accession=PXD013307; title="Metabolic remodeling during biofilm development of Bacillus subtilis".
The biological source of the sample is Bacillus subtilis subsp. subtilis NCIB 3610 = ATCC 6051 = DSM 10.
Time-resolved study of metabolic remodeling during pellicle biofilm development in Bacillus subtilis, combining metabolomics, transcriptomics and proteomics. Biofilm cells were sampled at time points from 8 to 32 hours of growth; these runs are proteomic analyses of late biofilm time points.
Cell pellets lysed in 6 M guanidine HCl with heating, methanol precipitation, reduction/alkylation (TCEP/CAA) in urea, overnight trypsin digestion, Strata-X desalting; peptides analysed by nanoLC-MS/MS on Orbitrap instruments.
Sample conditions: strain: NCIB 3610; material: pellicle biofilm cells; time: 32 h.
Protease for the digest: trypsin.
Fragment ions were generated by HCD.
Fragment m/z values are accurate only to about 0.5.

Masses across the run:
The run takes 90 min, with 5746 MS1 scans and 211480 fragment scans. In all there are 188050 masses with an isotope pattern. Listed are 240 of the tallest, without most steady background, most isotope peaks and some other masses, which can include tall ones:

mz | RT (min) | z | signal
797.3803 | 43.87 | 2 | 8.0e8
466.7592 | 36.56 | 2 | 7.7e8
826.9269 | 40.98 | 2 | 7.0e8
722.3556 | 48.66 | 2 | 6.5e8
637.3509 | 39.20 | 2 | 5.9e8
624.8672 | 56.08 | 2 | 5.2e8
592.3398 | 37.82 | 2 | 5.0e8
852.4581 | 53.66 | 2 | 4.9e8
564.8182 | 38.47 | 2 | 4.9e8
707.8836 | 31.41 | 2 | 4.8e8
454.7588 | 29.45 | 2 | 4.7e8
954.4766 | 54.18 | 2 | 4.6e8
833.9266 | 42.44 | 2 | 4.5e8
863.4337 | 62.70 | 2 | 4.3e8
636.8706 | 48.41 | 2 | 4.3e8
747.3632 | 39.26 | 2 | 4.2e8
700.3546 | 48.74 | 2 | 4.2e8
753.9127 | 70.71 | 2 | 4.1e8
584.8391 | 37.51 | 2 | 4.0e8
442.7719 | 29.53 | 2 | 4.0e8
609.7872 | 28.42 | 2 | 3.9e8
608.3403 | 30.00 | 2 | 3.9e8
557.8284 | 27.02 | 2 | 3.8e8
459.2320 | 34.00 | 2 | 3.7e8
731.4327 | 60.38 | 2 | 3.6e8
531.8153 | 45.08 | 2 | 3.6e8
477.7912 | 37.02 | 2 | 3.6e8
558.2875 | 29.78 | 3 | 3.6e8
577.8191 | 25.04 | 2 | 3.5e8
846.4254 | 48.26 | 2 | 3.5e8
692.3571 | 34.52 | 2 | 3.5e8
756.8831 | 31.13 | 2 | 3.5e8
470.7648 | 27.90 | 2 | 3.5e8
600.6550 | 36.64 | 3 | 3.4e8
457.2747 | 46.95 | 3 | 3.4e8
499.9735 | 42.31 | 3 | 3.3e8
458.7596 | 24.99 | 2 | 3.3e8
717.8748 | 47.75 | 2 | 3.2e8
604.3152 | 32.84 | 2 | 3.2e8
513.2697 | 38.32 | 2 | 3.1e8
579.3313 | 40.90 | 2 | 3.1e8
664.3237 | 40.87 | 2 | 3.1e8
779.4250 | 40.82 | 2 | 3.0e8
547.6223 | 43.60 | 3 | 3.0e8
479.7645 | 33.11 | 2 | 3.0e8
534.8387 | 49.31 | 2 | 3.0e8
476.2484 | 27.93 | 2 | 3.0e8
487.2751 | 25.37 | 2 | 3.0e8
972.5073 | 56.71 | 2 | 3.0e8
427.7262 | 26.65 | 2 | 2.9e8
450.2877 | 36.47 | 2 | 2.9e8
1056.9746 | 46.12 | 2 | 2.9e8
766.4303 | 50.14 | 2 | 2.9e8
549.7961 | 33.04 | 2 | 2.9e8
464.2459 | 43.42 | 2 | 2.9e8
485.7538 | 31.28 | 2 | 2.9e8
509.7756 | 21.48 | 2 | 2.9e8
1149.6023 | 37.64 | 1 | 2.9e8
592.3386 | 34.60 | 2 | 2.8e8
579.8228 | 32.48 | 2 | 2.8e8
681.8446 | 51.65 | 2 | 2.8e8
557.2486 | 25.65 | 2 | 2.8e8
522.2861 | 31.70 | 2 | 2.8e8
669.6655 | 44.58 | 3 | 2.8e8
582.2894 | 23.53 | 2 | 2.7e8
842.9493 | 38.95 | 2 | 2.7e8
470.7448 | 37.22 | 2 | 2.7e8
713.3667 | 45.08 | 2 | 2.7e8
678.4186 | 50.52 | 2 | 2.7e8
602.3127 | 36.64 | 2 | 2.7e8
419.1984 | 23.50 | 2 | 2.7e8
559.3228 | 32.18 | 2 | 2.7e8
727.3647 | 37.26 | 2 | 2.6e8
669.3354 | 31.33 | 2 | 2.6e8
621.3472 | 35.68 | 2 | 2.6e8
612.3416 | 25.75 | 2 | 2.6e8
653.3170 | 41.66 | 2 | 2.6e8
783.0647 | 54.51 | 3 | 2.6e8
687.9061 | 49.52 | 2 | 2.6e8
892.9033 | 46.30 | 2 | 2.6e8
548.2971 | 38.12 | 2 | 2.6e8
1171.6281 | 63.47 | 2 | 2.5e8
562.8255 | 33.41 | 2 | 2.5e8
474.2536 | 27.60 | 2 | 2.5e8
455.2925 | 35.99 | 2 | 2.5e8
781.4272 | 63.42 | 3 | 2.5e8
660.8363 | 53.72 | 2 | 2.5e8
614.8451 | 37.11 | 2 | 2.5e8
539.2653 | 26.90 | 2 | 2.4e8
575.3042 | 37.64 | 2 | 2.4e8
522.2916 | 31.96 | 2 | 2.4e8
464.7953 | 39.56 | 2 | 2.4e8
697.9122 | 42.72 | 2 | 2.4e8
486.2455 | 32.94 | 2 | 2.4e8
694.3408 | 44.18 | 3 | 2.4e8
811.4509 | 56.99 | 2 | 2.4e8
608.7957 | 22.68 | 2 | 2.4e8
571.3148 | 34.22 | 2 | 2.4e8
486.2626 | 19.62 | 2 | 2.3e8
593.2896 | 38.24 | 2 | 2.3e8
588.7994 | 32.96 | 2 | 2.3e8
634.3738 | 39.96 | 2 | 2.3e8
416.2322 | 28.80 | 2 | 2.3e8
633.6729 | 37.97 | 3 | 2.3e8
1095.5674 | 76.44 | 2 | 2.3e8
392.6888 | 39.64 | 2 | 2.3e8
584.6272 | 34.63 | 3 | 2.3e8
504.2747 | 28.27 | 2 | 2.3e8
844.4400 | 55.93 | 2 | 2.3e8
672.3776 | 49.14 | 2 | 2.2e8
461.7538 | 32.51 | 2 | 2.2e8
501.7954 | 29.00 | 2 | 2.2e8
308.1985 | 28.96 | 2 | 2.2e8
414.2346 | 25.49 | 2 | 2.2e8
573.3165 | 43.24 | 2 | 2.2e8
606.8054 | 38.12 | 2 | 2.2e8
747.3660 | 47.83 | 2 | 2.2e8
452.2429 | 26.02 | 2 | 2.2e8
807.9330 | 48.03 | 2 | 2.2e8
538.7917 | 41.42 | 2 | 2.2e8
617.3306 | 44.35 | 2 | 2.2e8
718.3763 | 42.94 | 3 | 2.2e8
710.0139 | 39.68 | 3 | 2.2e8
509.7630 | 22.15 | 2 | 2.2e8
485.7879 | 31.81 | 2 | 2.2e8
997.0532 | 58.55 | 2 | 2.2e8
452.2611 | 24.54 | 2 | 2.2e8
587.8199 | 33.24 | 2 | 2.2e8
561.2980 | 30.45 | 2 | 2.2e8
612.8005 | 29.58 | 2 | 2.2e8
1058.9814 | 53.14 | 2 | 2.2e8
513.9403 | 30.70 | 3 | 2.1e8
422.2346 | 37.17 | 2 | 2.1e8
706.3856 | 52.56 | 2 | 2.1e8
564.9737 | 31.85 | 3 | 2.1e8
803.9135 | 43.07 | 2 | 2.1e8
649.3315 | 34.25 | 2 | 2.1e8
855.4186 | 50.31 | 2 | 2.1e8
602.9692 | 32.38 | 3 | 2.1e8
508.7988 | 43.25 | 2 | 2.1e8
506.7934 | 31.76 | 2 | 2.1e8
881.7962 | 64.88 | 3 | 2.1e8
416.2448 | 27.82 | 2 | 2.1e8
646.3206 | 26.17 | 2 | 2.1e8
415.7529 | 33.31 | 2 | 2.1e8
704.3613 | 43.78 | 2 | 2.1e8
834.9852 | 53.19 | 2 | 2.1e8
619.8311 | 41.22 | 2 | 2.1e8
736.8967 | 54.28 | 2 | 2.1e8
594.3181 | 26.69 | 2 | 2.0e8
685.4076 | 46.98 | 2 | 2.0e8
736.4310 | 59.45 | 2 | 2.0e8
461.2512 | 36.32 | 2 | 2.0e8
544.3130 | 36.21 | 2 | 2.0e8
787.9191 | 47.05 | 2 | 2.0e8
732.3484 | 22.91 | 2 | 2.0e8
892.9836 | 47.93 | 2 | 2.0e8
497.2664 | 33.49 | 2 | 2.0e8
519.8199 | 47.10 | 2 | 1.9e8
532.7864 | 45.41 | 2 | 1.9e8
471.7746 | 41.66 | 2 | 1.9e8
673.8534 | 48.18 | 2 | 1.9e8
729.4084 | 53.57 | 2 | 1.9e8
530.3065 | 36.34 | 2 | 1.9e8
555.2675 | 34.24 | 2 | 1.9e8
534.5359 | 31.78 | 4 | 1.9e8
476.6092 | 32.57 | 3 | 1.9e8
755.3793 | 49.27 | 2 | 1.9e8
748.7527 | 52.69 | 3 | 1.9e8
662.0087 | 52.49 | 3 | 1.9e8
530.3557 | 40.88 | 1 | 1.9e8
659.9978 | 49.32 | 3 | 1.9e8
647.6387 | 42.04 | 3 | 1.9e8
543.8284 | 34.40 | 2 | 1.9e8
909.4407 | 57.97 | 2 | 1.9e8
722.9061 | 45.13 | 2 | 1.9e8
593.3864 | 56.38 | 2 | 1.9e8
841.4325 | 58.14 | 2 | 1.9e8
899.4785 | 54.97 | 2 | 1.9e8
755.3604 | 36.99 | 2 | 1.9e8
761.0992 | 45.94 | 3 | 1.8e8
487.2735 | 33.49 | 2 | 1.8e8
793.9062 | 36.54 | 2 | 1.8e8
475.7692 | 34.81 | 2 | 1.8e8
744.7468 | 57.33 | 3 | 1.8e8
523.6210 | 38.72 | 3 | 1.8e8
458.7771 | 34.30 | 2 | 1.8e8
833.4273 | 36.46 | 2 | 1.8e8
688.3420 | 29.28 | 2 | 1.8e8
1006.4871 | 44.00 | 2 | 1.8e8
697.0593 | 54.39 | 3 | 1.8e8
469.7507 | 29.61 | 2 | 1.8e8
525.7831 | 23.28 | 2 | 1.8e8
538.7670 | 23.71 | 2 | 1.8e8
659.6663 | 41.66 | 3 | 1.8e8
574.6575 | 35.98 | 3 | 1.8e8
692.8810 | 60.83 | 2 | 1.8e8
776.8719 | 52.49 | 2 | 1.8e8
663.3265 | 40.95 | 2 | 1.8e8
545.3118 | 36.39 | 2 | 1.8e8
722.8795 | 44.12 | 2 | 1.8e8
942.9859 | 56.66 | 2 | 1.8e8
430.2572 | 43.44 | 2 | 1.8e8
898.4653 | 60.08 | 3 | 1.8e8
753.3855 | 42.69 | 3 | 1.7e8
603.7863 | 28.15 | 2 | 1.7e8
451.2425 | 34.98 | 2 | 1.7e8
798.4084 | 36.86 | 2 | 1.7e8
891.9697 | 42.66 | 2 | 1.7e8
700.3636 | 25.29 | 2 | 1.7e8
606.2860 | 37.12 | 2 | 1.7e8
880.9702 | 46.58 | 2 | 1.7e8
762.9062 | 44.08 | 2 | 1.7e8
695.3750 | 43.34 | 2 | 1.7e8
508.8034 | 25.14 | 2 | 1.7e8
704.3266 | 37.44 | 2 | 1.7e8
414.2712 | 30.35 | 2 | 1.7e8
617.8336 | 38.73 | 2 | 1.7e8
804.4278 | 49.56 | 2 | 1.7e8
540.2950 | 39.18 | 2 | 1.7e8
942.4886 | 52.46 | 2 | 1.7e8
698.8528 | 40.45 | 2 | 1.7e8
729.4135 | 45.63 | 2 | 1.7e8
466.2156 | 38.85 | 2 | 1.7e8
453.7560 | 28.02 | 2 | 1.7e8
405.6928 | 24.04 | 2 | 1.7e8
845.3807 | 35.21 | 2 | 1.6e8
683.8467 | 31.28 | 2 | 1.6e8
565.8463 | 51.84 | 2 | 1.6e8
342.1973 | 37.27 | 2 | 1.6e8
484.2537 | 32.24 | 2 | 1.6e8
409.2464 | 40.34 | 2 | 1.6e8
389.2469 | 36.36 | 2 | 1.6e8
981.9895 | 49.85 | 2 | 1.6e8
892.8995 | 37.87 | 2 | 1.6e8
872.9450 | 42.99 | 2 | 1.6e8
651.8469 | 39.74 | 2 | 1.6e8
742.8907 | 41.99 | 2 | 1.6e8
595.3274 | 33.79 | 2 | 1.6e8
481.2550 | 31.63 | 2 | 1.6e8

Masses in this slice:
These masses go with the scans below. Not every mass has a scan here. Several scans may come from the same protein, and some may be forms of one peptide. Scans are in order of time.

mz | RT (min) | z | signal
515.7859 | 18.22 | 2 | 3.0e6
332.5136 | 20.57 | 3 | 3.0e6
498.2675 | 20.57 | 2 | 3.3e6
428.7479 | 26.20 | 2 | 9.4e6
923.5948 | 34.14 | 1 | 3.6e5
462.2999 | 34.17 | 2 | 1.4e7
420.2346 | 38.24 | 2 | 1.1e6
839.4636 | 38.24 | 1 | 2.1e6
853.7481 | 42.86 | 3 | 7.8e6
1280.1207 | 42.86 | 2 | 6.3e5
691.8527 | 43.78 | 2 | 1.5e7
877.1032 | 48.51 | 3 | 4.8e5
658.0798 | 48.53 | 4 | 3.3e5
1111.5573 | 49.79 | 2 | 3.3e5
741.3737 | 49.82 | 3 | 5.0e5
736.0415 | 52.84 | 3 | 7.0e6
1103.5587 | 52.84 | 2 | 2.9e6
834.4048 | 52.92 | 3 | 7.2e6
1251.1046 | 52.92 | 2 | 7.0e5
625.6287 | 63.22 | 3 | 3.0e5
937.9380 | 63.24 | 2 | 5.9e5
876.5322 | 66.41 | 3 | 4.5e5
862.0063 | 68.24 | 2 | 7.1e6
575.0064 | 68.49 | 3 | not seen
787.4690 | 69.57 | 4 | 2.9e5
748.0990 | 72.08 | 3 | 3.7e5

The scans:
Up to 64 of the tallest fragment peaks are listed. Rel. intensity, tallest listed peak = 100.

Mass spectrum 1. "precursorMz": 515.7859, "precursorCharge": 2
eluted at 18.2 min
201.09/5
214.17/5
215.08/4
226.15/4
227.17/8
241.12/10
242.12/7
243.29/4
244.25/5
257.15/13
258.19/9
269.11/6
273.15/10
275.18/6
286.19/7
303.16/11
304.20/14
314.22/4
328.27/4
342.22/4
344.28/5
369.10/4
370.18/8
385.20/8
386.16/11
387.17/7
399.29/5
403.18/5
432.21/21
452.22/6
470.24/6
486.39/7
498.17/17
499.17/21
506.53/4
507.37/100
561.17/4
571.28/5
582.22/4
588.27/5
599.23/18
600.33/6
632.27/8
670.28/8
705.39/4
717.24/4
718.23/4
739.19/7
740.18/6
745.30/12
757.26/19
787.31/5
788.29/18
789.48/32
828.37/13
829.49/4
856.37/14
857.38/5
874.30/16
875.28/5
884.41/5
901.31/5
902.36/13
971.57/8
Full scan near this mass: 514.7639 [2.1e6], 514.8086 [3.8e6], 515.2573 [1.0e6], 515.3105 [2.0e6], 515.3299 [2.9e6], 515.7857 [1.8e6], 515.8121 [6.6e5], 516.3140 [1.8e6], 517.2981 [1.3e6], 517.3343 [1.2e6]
Peak annotations:
432.21	y4
561.17	y5
632.27	y6
745.30	y7
874.30	y8
286.19	b2
399.29	b3
470.24	b4
599.23	b5
670.28	b6
757.26	b7
856.37	b8
257.15	y2-NH3
269.11	b2-NH3
452.22	b4-H2O
582.22	b5-NH3
571.28	a5
828.37	a8
600.33	b5 isotope
875.28	y8 isotope
Interpretation: REIAEASVR - 99%
Protein: Histidinol dehydrogenase (hisD, O34651)

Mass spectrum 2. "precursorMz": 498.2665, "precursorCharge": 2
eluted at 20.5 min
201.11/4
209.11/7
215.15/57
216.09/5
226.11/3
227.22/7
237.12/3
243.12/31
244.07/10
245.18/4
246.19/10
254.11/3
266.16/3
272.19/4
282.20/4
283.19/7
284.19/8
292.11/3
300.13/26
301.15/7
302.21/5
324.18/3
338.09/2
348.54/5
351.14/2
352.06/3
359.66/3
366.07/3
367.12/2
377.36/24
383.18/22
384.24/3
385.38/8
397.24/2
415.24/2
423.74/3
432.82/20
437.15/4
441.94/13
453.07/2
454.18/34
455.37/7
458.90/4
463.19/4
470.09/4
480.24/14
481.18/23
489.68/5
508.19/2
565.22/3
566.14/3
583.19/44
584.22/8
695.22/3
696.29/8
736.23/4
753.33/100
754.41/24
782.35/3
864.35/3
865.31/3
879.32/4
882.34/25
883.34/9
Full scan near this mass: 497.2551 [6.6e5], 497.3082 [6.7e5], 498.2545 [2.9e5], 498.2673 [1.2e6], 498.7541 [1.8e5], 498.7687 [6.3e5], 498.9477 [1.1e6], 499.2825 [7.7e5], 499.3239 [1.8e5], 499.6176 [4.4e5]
Peak annotations:
246.19	y2
383.18	y3
454.18	y4
583.19	y5
292.11	y5++
696.29	y6
753.33	y7
377.36	y7++
882.34	y8
441.94	y8++
243.12	b2
300.13	b3
437.15	y4-NH3
565.22	y5-H2O
864.35	y8-H2O
432.82	y8-H2O++
215.15	a2
272.19	a3
384.24	y3 isotope
455.37	y4 isotope
584.22	y5 isotope
754.41	y7 isotope
883.34	y8 isotope
Interpretation: LEGLEAHAR - 99%
Protein: Histidinol dehydrogenase (hisD, O34651)

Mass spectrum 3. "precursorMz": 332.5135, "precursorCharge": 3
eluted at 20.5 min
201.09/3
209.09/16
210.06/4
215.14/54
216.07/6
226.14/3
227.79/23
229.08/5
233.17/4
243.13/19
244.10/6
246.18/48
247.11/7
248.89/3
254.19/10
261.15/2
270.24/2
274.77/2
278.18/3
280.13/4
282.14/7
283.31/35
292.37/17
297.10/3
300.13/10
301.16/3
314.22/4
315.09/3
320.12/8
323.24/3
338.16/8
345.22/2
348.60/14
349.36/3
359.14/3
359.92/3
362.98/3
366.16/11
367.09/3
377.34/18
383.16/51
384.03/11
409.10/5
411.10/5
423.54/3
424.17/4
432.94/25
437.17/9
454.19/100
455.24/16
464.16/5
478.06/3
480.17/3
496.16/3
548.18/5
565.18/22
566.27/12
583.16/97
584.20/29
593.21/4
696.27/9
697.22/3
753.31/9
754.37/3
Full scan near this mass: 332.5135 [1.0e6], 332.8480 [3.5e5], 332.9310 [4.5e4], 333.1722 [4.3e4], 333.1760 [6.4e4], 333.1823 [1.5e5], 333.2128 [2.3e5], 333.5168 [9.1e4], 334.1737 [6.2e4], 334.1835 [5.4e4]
Same neutral mass as scan 2, at another charge and at about the same time. Recurring here: scan 2's y2, y3, y4, y5, y5++, y6, y7 and y7++.
Peak annotations:
246.18	y2
383.16	y3
454.19	y4
227.79	y4++
583.16	y5
292.37	y5++
696.27	y6
348.60	y6++
753.31	y7
377.34	y7++
243.13	b2
300.13	b3
229.08	y2-NH3
366.16	y3-NH3
437.17	y4-NH3
565.18	y5-H2O
283.31	y5-H2O++
215.14	a2
367.09	y3-NH3 isotope
384.03	y3 isotope
455.24	y4 isotope
584.20	y5 isotope
697.22	y6 isotope
754.37	y7 isotope
Interpretation: LEGLEAHAR - 99%
Protein: Histidinol dehydrogenase (hisD, O34651)

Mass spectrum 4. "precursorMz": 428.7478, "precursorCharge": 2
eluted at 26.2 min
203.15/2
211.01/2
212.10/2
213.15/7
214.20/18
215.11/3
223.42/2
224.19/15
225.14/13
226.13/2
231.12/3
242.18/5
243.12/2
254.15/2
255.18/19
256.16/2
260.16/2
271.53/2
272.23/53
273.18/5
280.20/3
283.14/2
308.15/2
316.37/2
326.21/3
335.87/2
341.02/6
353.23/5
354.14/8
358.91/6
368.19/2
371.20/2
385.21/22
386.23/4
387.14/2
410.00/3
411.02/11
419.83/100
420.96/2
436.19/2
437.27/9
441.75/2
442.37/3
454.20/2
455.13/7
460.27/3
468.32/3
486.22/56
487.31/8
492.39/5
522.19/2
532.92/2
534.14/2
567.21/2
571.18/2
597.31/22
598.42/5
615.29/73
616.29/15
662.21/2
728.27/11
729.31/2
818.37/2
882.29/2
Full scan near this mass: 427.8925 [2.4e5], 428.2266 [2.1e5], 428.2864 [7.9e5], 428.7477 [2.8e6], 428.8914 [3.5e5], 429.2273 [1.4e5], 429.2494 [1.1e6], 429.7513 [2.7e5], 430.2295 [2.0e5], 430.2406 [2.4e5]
Peak annotations:
272.23	y2
385.21	y3
486.22	y4
615.29	y5
728.27	y6
242.18	b2
255.18	y2-NH3
468.32	y4-H2O
597.31	y5-H2O
224.19	b2-H2O
353.23	b3-H2O
354.14	b3-NH3
455.13	b4-NH3
214.20	a2
419.83	precursor-H2O++
386.23	y3 isotope
487.31	y4 isotope
616.29	y5 isotope
729.31	y6 isotope
Interpretation: QLETLPR - 99%
Protein: Histidinol dehydrogenase (hisD, O34651)

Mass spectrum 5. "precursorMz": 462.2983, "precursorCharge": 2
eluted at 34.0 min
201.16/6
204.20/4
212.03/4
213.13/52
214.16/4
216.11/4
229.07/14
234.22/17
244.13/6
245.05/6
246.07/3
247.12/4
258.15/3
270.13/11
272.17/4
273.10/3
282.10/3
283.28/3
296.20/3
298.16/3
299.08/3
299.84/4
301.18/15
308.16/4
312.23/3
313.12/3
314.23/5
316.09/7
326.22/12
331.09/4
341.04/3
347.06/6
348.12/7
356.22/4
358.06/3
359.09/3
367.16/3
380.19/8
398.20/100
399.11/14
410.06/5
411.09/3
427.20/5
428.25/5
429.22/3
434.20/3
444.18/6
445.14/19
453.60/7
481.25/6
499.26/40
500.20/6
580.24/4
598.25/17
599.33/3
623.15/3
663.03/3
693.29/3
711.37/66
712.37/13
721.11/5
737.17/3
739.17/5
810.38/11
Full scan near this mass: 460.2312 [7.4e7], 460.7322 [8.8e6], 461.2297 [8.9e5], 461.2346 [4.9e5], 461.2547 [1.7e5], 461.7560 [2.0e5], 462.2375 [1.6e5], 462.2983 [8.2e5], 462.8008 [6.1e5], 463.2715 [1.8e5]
Peak annotations:
204.20	y2
301.18	y3
398.20	y4
499.26	y5
598.25	y6
711.37	y7
810.38	y8
213.13	b2
326.22	b3
481.25	y5-H2O
308.16	b3-H2O
298.16	a3
399.11	y4 isotope
500.20	y5 isotope
599.33	y6 isotope
712.37	y7 isotope
Interpretation: IVLVTPPGK - 90%
Protein: Histidinol dehydrogenase (hisD, O34651)

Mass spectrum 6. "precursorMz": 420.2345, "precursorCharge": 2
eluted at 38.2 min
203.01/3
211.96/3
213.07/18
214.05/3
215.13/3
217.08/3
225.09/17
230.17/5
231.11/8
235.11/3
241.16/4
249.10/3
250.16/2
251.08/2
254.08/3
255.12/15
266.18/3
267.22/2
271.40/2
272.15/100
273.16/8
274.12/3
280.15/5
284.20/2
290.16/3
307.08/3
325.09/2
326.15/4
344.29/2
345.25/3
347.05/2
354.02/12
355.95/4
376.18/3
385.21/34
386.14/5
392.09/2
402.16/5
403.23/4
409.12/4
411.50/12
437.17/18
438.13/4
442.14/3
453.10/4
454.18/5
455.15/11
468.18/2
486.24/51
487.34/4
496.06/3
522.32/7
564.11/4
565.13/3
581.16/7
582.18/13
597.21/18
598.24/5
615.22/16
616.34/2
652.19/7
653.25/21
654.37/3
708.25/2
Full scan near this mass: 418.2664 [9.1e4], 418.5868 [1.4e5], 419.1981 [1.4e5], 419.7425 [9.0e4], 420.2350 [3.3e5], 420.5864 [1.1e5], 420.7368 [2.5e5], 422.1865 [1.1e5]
Relative to scan 4, this peptide measures about 17.03 Da lighter. Recurring here: that scan's y2, y3, y4 and y5. Moved by the same mass: that scan's b2 to 225.09.
Peak annotations:
272.15	y2
385.21	y3
486.24	y4
615.22	y5
225.09	b2
354.02	b3
455.15	b4
254.08	y2-H2O
255.12	y2-NH3
597.21	y5-H2O
437.17	b4-H2O
326.15	a3
411.50	precursor-H2O++
386.14	y3 isotope
487.34	y4 isotope
616.34	y5 isotope
Interpretation: (-17.03)-QLETLPR - 98%
Protein: Histidinol dehydrogenase (hisD, O34651)

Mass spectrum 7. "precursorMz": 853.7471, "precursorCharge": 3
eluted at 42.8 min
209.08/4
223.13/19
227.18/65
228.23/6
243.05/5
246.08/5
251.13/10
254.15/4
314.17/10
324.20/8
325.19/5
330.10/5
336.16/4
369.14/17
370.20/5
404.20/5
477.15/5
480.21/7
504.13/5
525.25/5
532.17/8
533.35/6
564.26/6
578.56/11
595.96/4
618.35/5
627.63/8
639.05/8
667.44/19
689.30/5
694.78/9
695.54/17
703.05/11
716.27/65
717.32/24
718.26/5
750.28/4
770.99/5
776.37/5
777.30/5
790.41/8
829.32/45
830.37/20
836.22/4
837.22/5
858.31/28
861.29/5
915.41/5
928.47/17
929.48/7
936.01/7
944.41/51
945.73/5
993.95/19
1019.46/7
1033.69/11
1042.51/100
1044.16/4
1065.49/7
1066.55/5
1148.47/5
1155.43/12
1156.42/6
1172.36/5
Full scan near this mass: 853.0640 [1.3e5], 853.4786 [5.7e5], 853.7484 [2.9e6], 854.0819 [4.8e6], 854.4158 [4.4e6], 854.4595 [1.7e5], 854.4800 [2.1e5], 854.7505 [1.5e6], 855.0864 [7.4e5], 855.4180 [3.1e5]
Peak annotations:
246.08	y2
404.20	y4
716.27	y7
829.32	y8
928.47	y9
1065.49	y10
667.44	y13++
703.05	y14++
776.37	y15++
858.31	y16++
915.41	y17++
944.41	y18++
993.95	y19++
1042.51	y20++
251.13	b2
477.15	b4
1155.43	b10
223.13	a2
717.32	y7 isotope
830.37	y8 isotope
929.48	y9 isotope
1066.55	y10 isotope
1156.42	b10 isotope
Interpretation: YSPEPVGDYFAGPNHVLPTNGTAR - 99%
Protein: Histidinol dehydrogenase (hisD, O34651)

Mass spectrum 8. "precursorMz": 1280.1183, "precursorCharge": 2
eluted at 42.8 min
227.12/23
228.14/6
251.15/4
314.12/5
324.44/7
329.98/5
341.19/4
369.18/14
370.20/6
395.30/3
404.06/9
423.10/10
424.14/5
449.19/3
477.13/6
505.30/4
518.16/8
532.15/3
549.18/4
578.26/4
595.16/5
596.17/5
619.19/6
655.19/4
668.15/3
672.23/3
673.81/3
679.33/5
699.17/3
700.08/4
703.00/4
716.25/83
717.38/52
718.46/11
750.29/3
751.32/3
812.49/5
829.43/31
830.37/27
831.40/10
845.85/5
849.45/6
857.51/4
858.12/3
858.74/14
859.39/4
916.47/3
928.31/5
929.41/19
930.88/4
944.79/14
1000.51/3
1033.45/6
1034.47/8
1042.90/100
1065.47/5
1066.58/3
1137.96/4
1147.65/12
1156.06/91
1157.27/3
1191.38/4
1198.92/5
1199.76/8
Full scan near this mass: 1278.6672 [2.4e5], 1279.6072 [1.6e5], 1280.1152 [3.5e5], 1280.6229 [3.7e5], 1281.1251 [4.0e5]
Same neutral mass as scan 7, in a different charge state and at about the same time. Shared peaks include that scan's b2, b4, y4, y7, y8, y9 and y10.
Peak annotations:
404.06	y4
518.16	y5
619.19	y6
716.25	y7
829.43	y8
928.31	y9
1065.47	y10
251.15	b2
477.13	b4
699.17	y7-NH3
655.19	b6-H2O
449.19	a4
1066.58	y10 isotope
Interpretation: YSPEPVGDYFAGPNHVLPTNGTAR - 99%
Protein: Histidinol dehydrogenase (hisD, O34651)

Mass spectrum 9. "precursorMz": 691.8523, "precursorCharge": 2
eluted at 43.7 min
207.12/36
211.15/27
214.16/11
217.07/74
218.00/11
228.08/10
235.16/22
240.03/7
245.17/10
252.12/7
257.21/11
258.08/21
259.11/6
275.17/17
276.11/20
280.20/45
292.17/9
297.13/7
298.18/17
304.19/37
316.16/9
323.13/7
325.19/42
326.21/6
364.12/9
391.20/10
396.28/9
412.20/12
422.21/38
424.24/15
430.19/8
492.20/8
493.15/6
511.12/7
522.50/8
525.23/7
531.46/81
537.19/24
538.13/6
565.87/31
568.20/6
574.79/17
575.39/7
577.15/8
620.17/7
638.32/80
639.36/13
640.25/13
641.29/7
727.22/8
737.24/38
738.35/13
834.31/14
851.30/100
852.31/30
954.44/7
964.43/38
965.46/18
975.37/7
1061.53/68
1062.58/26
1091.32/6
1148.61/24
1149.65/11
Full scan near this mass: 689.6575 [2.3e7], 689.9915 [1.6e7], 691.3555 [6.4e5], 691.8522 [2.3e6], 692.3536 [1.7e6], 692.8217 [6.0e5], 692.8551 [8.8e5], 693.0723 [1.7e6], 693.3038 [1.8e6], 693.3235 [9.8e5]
Peak annotations:
275.17	y2
422.21	y3
537.19	y4
638.32	y5
737.24	y6
851.30	y7
964.43	y8
1061.53	y9
531.46	y9++
1148.61	y10
574.79	y10++
235.16	b2
257.21	y2-H2O
258.08	y2-NH3
217.07	b2-H2O
304.19	b3-H2O
727.22	b7-H2O
207.12	a2
391.20	a4
538.13	y4 isotope
639.36	y5 isotope
738.35	y6 isotope
852.31	y7 isotope
965.46	y8 isotope
1062.58	y9 isotope
1149.65	y10 isotope
Interpretation: FSSPLNVTDFQK - 99%
Protein: Histidinol dehydrogenase (hisD, O34651)

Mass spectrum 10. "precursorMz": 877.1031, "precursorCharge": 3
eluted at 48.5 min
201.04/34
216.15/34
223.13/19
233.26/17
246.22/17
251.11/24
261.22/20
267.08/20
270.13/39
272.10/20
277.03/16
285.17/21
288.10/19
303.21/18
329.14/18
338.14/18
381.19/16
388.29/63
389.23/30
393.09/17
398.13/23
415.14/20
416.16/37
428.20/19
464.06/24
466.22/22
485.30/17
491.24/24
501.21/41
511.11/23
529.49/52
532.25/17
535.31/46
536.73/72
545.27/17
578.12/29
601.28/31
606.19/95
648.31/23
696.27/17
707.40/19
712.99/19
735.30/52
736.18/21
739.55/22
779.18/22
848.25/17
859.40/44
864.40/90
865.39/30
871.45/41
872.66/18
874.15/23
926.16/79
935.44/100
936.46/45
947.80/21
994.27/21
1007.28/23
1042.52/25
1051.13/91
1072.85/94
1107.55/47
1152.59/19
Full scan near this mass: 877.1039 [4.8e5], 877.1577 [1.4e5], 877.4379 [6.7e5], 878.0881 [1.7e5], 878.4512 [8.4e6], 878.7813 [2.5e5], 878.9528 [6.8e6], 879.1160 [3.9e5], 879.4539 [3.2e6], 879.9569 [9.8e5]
Peak annotations:
246.22	y2
393.09	y3
464.06	y4
535.31	y5
648.31	y6
735.30	y7
864.40	y8
935.44	y9
536.73	y10++
601.28	y11++
739.55	y13++
926.16	y17++
1051.13	y19++
1107.55	y20++
216.15	b2
303.21	b3
416.16	b4
529.49	b5
1152.59	b11
947.80	b17++
285.17	b3-H2O
398.13	b4-H2O
779.18	b14++ or b7
848.25	b15++ or b8-H2O
871.45	precursor-H2O+++
736.18	y7 isotope
865.39	y8 isotope
936.46	y9 isotope
Interpretation: KSSIISYSQSAFEEHAESIAAFAR - 98%
Protein: Histidinol dehydrogenase (hisD, O34651)

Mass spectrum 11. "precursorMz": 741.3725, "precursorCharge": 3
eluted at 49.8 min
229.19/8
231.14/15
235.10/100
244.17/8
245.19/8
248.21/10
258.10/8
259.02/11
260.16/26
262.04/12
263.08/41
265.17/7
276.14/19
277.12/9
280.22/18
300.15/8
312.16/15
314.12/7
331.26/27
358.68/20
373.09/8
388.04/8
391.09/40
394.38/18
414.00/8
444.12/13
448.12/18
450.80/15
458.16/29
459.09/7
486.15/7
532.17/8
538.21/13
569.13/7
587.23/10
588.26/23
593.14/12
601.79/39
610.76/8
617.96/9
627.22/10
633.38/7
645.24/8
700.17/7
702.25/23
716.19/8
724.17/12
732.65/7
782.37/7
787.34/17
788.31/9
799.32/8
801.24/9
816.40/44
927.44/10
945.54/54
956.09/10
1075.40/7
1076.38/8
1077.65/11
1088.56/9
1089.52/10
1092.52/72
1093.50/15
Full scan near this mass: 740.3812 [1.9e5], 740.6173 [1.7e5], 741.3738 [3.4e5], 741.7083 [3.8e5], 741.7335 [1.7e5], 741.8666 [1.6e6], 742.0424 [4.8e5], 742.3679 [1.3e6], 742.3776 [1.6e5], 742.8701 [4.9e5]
Peak annotations:
458.16	y4
587.23	y5
700.17	y6
801.24	y7
1088.56	y10
945.54	y18++
532.17	b6
645.24	b7
716.19	b8
787.34	b9
486.15	b11++
569.13	y5-H2O
444.12	b5-NH3
627.22	b7-H2O
702.25	b15-H2O++
262.04	y2 or b3
459.09	y4 isotope
788.31	b9 isotope
Interpretation: M(+15.99)GGAQAIAALAYGTETIEPVDK - 99%
Protein: Histidinol dehydrogenase (hisD, O34651)

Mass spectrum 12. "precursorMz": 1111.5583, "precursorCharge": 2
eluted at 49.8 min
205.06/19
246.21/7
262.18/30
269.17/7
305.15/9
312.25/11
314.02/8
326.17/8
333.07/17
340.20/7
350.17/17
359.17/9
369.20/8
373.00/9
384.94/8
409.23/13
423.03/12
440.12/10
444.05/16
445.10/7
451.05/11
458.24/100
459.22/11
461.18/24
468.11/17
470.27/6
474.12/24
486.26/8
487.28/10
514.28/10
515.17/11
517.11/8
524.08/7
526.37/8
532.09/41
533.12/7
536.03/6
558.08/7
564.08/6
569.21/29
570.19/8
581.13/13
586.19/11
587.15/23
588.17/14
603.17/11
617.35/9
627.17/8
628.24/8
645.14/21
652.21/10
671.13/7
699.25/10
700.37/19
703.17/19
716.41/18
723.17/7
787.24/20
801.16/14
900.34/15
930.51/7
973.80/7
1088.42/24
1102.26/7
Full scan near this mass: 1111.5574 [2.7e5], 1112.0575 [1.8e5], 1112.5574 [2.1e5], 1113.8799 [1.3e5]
The same neutral mass as scan 11, in a different charge state and at about the same time. Recurring here: that scan's b7, b8, b9, y4, y5, y6, y7 and y10.
Peak annotations:
458.24	y4
587.15	y5
700.37	y6
801.16	y7
930.51	y8
1088.42	y10
205.06	b2
333.07	b4
461.18	b5
532.09	b6
645.14	b7
716.41	b8
787.24	b9
900.34	b10
440.12	y4-H2O
569.21	y5-H2O
444.05	b5-NH3
514.28	b6-H2O
515.17	b6-NH3
627.17	b7-H2O
628.24	b7-NH3
699.25	b8-NH3
305.15	a4
262.18	y2 or b3
617.35	a7 or y11-H2O++
459.22	y4 isotope
533.12	b6 isotope
Interpretation: M(+15.99)GGAQAIAALAYGTETIEPVDK - 99%
Protein: Histidinol dehydrogenase (hisD, O34651)

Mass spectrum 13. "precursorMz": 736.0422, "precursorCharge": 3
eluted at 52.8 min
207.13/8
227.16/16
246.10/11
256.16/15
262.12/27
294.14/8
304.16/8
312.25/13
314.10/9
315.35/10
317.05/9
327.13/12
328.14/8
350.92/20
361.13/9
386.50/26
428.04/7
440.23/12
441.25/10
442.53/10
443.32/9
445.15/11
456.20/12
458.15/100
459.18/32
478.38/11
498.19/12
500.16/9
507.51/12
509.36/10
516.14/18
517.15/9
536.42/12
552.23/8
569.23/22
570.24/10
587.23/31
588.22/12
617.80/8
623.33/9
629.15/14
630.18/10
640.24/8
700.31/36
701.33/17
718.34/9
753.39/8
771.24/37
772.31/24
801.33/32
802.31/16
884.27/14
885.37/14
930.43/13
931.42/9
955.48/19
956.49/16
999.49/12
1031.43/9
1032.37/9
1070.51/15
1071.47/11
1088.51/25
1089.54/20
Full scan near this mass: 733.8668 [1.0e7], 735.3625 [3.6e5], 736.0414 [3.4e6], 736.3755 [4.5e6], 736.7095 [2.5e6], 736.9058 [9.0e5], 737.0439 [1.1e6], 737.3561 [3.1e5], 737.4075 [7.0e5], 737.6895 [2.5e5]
Relative to scan 11, the neutral mass is about 15.99 Da lighter. Recurring here: that scan's y4, y5, y7 and y10. Moved by the same mass, divided by the ion's charge: scan 11's b6 to 516.14, b7 to 629.15, b9 to 771.24, b11++ to 478.38.
Peak annotations:
262.12	y2
361.13	y3
458.15	y4
587.23	y5
294.14	y5++
801.33	y7
930.43	y8
1031.43	y9
1088.51	y10
718.34	y13++
246.10	b3
317.05	b4
445.15	b5
516.14	b6
629.15	b7
771.24	b9
955.48	b11
478.38	b11++
569.23	y5-H2O
1070.51	y10-H2O
428.04	b5-NH3
700.31	y6 or b8
459.18	y4 isotope
802.31	y7 isotope
931.42	y8 isotope
1089.54	y10 isotope
Interpretation: MGGAQAIAALAYGTETIEPVDK - 99%
Protein: Histidinol dehydrogenase (hisD, O34651)

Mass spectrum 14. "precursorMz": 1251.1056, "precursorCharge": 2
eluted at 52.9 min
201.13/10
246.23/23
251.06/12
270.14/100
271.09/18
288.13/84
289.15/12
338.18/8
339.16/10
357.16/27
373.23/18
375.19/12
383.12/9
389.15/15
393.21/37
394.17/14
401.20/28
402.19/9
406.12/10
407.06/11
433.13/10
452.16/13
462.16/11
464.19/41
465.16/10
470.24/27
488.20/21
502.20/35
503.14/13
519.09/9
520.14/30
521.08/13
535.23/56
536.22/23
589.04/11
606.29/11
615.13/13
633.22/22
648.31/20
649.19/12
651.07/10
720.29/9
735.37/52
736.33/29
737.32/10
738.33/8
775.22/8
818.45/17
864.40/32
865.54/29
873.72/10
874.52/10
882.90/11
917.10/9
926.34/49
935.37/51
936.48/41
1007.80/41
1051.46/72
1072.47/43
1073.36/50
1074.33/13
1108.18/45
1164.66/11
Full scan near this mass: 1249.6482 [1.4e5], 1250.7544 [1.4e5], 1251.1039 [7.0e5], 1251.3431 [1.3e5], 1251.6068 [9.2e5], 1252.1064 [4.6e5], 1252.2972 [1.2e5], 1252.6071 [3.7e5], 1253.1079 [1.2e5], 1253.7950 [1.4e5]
Relative to scan 10, this peptide measures about 128.09 Da lighter. Recurring here: that scan's y3, y4, y5, y6, y7, y8, y17++ and y19++. Moved by the same mass: scan 10's b4 to 288.13 (b3 here), b5 to 401.20 (b4 here).
Peak annotations:
246.23	y2
393.21	y3
464.19	y4
535.23	y5
648.31	y6
735.37	y7
864.40	y8
1072.47	y10
818.45	y15++
926.34	y17++
1007.80	y18++
1051.46	y19++
288.13	b3
401.20	b4
488.20	b5
738.33	b7
375.19	y3-H2O
270.14	b3-H2O
383.12	b4-H2O
470.24	b5-H2O
633.22	b6-H2O
720.29	b7-H2O
373.23	a4
935.37	y9 or b9-H2O
394.17	y3 isotope
402.19	b4 isotope
465.16	y4 isotope
536.22	y5 isotope
736.33	y7 isotope
Interpretation: SSIISYSQSAFEEHAESIAAFAR - 99%
Protein: Histidinol dehydrogenase (hisD, O34651)

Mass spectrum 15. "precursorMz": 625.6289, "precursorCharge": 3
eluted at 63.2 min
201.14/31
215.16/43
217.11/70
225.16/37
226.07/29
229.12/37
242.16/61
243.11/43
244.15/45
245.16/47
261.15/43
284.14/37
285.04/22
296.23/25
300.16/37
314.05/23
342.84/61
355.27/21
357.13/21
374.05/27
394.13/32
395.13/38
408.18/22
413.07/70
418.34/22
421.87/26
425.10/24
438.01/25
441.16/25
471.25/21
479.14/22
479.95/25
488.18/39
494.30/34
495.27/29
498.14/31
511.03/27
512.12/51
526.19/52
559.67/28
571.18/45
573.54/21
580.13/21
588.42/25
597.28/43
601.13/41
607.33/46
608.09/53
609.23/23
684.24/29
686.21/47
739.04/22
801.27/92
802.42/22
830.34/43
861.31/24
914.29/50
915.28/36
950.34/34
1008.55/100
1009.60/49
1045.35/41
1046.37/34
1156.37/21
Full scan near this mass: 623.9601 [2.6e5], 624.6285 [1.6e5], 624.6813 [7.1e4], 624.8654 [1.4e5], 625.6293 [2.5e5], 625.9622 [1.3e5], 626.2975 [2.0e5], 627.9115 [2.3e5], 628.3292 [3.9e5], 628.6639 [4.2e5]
Peak annotations:
261.15	y2
408.18	y3
571.18	y4
686.21	y5
801.27	y6
914.29	y7
1045.35	y8
374.05	b3
488.18	b4
601.13	b5
830.34	b7
684.24	b6-H2O
217.11	a2
802.42	y6 isotope
915.28	y7 isotope
1046.37	y8 isotope
Interpretation: MIENLTQMLDDYFNK - 99%
Protein: HTH-type transcriptional repressor FatR (fatR, O08335)

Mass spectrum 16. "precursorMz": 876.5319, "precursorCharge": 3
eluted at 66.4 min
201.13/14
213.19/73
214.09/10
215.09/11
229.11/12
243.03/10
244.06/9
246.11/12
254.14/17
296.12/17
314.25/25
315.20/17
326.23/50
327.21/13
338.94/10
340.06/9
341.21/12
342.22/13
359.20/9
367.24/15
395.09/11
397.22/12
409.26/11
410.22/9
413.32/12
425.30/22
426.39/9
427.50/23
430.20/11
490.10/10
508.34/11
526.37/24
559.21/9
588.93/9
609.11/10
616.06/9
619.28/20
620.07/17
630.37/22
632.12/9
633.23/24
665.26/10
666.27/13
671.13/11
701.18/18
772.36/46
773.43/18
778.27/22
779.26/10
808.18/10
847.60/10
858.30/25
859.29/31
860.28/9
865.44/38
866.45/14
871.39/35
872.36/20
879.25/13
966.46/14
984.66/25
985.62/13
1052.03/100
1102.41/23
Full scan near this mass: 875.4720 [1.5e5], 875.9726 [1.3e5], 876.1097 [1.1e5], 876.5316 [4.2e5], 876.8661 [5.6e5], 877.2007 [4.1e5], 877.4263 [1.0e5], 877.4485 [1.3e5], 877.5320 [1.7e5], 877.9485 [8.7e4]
Peak annotations:
430.20	y4
559.21	y5
630.37	y6
772.36	y8
871.39	y9
984.66	y10
619.28	y13++
1052.03	y22++
1102.41	y23++
213.19	b2
326.23	b3
425.30	b4
526.37	b5
879.25	b18++
508.34	b5-H2O
773.43	y8 isotope
872.36	y9 isotope
985.62	y10 isotope
Interpretation: IVLVTPPGKDGLLSPGVLVAAAELGIK - 99%
Protein: Histidinol dehydrogenase (hisD, O34651)

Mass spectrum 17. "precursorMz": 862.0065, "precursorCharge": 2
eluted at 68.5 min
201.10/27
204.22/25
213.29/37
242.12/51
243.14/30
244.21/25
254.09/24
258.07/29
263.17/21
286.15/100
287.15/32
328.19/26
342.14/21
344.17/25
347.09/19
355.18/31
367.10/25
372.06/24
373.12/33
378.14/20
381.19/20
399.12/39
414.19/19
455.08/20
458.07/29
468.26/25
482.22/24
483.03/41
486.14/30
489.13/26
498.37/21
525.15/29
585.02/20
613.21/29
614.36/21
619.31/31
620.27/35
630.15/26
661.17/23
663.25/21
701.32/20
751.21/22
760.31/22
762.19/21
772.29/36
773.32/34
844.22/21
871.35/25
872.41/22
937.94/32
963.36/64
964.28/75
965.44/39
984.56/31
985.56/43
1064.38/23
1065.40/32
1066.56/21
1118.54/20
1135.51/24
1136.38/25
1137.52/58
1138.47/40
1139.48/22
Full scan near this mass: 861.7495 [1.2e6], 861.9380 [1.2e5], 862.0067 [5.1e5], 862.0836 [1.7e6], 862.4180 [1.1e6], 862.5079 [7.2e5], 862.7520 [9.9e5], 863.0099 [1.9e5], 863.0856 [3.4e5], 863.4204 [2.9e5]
Relative to scan 16, the neutral mass is about 904.58 Da lighter. Recurring here: scan 16's y6, y8, y9, y10 and y13++.
Peak annotations:
630.15	y6
701.32	y7
772.29	y8
871.35	y9
984.56	y10
619.31	y13++
286.15	b3
399.12	b4
486.14	b5
242.12	y2-H2O
381.19	b4-H2O
468.26	b5-H2O
258.07	a3
Interpretation: DGLLSPGVLVAAAELGIK - 90%
Protein: Histidinol dehydrogenase (hisD, O34651)

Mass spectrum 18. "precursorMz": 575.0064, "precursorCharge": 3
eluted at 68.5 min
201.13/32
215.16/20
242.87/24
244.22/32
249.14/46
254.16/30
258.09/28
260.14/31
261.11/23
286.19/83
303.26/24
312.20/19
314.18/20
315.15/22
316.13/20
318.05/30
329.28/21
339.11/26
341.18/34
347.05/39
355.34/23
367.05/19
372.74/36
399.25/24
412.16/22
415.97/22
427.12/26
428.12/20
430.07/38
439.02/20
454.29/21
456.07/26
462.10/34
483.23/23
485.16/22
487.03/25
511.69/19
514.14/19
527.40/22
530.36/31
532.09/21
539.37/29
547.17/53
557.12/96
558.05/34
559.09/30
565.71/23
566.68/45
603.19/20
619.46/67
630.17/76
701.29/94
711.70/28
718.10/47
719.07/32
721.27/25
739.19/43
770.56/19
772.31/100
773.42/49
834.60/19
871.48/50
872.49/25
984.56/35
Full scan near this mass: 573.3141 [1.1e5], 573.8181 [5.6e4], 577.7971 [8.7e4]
Same neutral mass as scan 17, in a different charge state and at about the same time. Recurring here: that scan's b3, b4, y6, y7, y8, y9, y10 and y13++.
Peak annotations:
260.14	y2
430.07	y4
630.17	y6
701.29	y7
772.31	y8
871.48	y9
984.56	y10
619.46	y13++
286.19	b3
399.25	b4
739.19	b8
511.69	b11++
547.17	b12++
412.16	y4-H2O
721.27	b8-H2O
258.09	a3
427.12	b9++ or y9-H2O++
773.42	y8 isotope
872.49	y9 isotope
Interpretation: DGLLSPGVLVAAAELGIK - 99%
Protein: Histidinol dehydrogenase (hisD, O34651)

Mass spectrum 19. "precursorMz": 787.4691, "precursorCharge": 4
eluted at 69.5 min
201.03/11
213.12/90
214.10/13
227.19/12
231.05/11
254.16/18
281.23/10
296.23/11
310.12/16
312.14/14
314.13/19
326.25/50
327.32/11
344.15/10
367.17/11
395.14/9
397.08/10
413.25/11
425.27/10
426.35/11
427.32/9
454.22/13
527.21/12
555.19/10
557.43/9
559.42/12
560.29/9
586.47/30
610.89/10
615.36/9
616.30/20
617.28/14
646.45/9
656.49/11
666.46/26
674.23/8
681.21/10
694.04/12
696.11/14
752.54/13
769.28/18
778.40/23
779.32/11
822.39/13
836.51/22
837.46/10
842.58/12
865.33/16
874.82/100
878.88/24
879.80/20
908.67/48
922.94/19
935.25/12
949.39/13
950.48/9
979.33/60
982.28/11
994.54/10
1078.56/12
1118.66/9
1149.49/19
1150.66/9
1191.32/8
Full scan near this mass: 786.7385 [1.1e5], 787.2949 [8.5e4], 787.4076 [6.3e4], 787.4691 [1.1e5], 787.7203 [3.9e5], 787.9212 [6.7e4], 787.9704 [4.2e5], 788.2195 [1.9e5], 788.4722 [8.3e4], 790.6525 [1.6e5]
Relative to scan 16, the neutral mass is about 519.27 Da heavier. The peaks in common include scan 16's b2, b3 and b4. Shifted by that mass: scan 16's y5 to 1078.56 (y9 here), y6 to 1149.49 (y10 here).
Peak annotations:
310.12	y2
666.46	y5
836.51	y7
1078.56	y9
1149.49	y10
610.89	y11++
646.45	y12++
752.54	y14++
979.33	y19++
874.82	y26+++
213.12	b2
326.25	b3
425.27	b4
822.39	b17++
696.11	b14++ or y13++
878.88	y17++ or b18++
908.67	y27+++ or b28+++
837.46	y7 isotope
1150.66	y10 isotope
Interpretation: IVLVTPPGKDGLLSPGVLVAAAELGIKDIYK - 99%
Protein: Histidinol dehydrogenase (hisD, O34651)

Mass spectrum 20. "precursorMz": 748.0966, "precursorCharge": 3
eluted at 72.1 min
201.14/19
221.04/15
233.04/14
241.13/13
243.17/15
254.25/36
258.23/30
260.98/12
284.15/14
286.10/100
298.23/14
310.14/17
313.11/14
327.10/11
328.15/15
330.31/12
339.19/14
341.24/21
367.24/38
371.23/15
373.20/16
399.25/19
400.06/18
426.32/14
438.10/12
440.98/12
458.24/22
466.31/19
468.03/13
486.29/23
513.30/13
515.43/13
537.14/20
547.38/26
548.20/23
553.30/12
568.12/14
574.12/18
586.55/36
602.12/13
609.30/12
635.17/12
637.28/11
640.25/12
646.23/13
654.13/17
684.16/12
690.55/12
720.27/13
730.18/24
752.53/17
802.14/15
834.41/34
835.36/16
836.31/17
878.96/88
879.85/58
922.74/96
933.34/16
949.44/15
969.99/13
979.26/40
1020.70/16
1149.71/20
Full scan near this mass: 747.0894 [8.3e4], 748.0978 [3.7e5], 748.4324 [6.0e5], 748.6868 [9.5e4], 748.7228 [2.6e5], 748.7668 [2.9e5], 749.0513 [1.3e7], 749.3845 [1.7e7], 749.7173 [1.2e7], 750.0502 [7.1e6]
Compared with scan 17, this peptide measures about 519.27 Da heavier. Shared peaks include scan 17's b3, b4 and b5. Moved by the same mass, divided by the ion's charge: scan 17's y6 to 1149.71 (y10 here), y13++ to 878.96 (y17++ here).
Peak annotations:
310.14	y2
1149.71	y10
752.53	y14++
802.14	y15++
878.96	y17++
586.55	y17+++
922.74	y18++
979.26	y19++
286.10	b3
399.25	b4
486.29	b5
547.38	b12++
834.41	b9-H2O
258.23	a3
371.23	a4
835.36	b9-H2O isotope
Interpretation: DGLLSPGVLVAAAELGIKDIYK - 90%
Protein: Histidinol dehydrogenase (hisD, O34651)

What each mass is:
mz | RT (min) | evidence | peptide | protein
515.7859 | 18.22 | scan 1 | REIAEASVR | hisD
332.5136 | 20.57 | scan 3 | LEGLEAHAR | hisD
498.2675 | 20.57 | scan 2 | LEGLEAHAR | hisD
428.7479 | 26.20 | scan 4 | QLETLPR | hisD
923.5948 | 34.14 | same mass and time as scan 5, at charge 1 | IVLVTPPGK | hisD
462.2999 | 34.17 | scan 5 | IVLVTPPGK | hisD
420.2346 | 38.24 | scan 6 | (-17.03)-QLETLPR | hisD
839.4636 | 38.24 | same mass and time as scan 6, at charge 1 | (-17.03)-QLETLPR | hisD
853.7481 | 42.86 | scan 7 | YSPEPVGDYFAGPNHVLPTNGTAR | hisD
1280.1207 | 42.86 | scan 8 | YSPEPVGDYFAGPNHVLPTNGTAR | hisD
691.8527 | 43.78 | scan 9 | FSSPLNVTDFQK | hisD
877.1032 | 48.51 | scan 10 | KSSIISYSQSAFEEHAESIAAFAR | hisD
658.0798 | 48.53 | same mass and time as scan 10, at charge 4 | KSSIISYSQSAFEEHAESIAAFAR | hisD
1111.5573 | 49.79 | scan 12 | M(+15.99)GGAQAIAALAYGTETIEPVDK | hisD
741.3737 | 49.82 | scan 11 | M(+15.99)GGAQAIAALAYGTETIEPVDK | hisD
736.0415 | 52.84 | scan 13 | MGGAQAIAALAYGTETIEPVDK | hisD
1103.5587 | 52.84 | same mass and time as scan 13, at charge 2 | MGGAQAIAALAYGTETIEPVDK | hisD
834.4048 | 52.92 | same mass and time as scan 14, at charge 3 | SSIISYSQSAFEEHAESIAAFAR | hisD
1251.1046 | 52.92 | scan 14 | SSIISYSQSAFEEHAESIAAFAR | hisD
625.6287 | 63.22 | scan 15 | MIENLTQMLDDYFNK | fatR
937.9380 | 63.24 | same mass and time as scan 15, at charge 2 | MIENLTQMLDDYFNK | fatR
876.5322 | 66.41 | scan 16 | IVLVTPPGKDGLLSPGVLVAAAELGIK | hisD
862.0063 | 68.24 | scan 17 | DGLLSPGVLVAAAELGIK | hisD
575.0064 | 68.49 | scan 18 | DGLLSPGVLVAAAELGIK | hisD
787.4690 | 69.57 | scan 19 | IVLVTPPGKDGLLSPGVLVAAAELGIKDIYK | hisD
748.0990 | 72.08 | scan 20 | DGLLSPGVLVAAAELGIKDIYK | hisD

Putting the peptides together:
- Scans 1, 2, 3, 4, 5, 6, 7, 8, 9, 10, 11, 12, 13, 14, 16, 17, 18, 19 and 20: 13 peptides of Histidinol dehydrogenase (hisD, O34651). These scans cover residues 150-202, 282-297 and 348-416 of its 427 residues.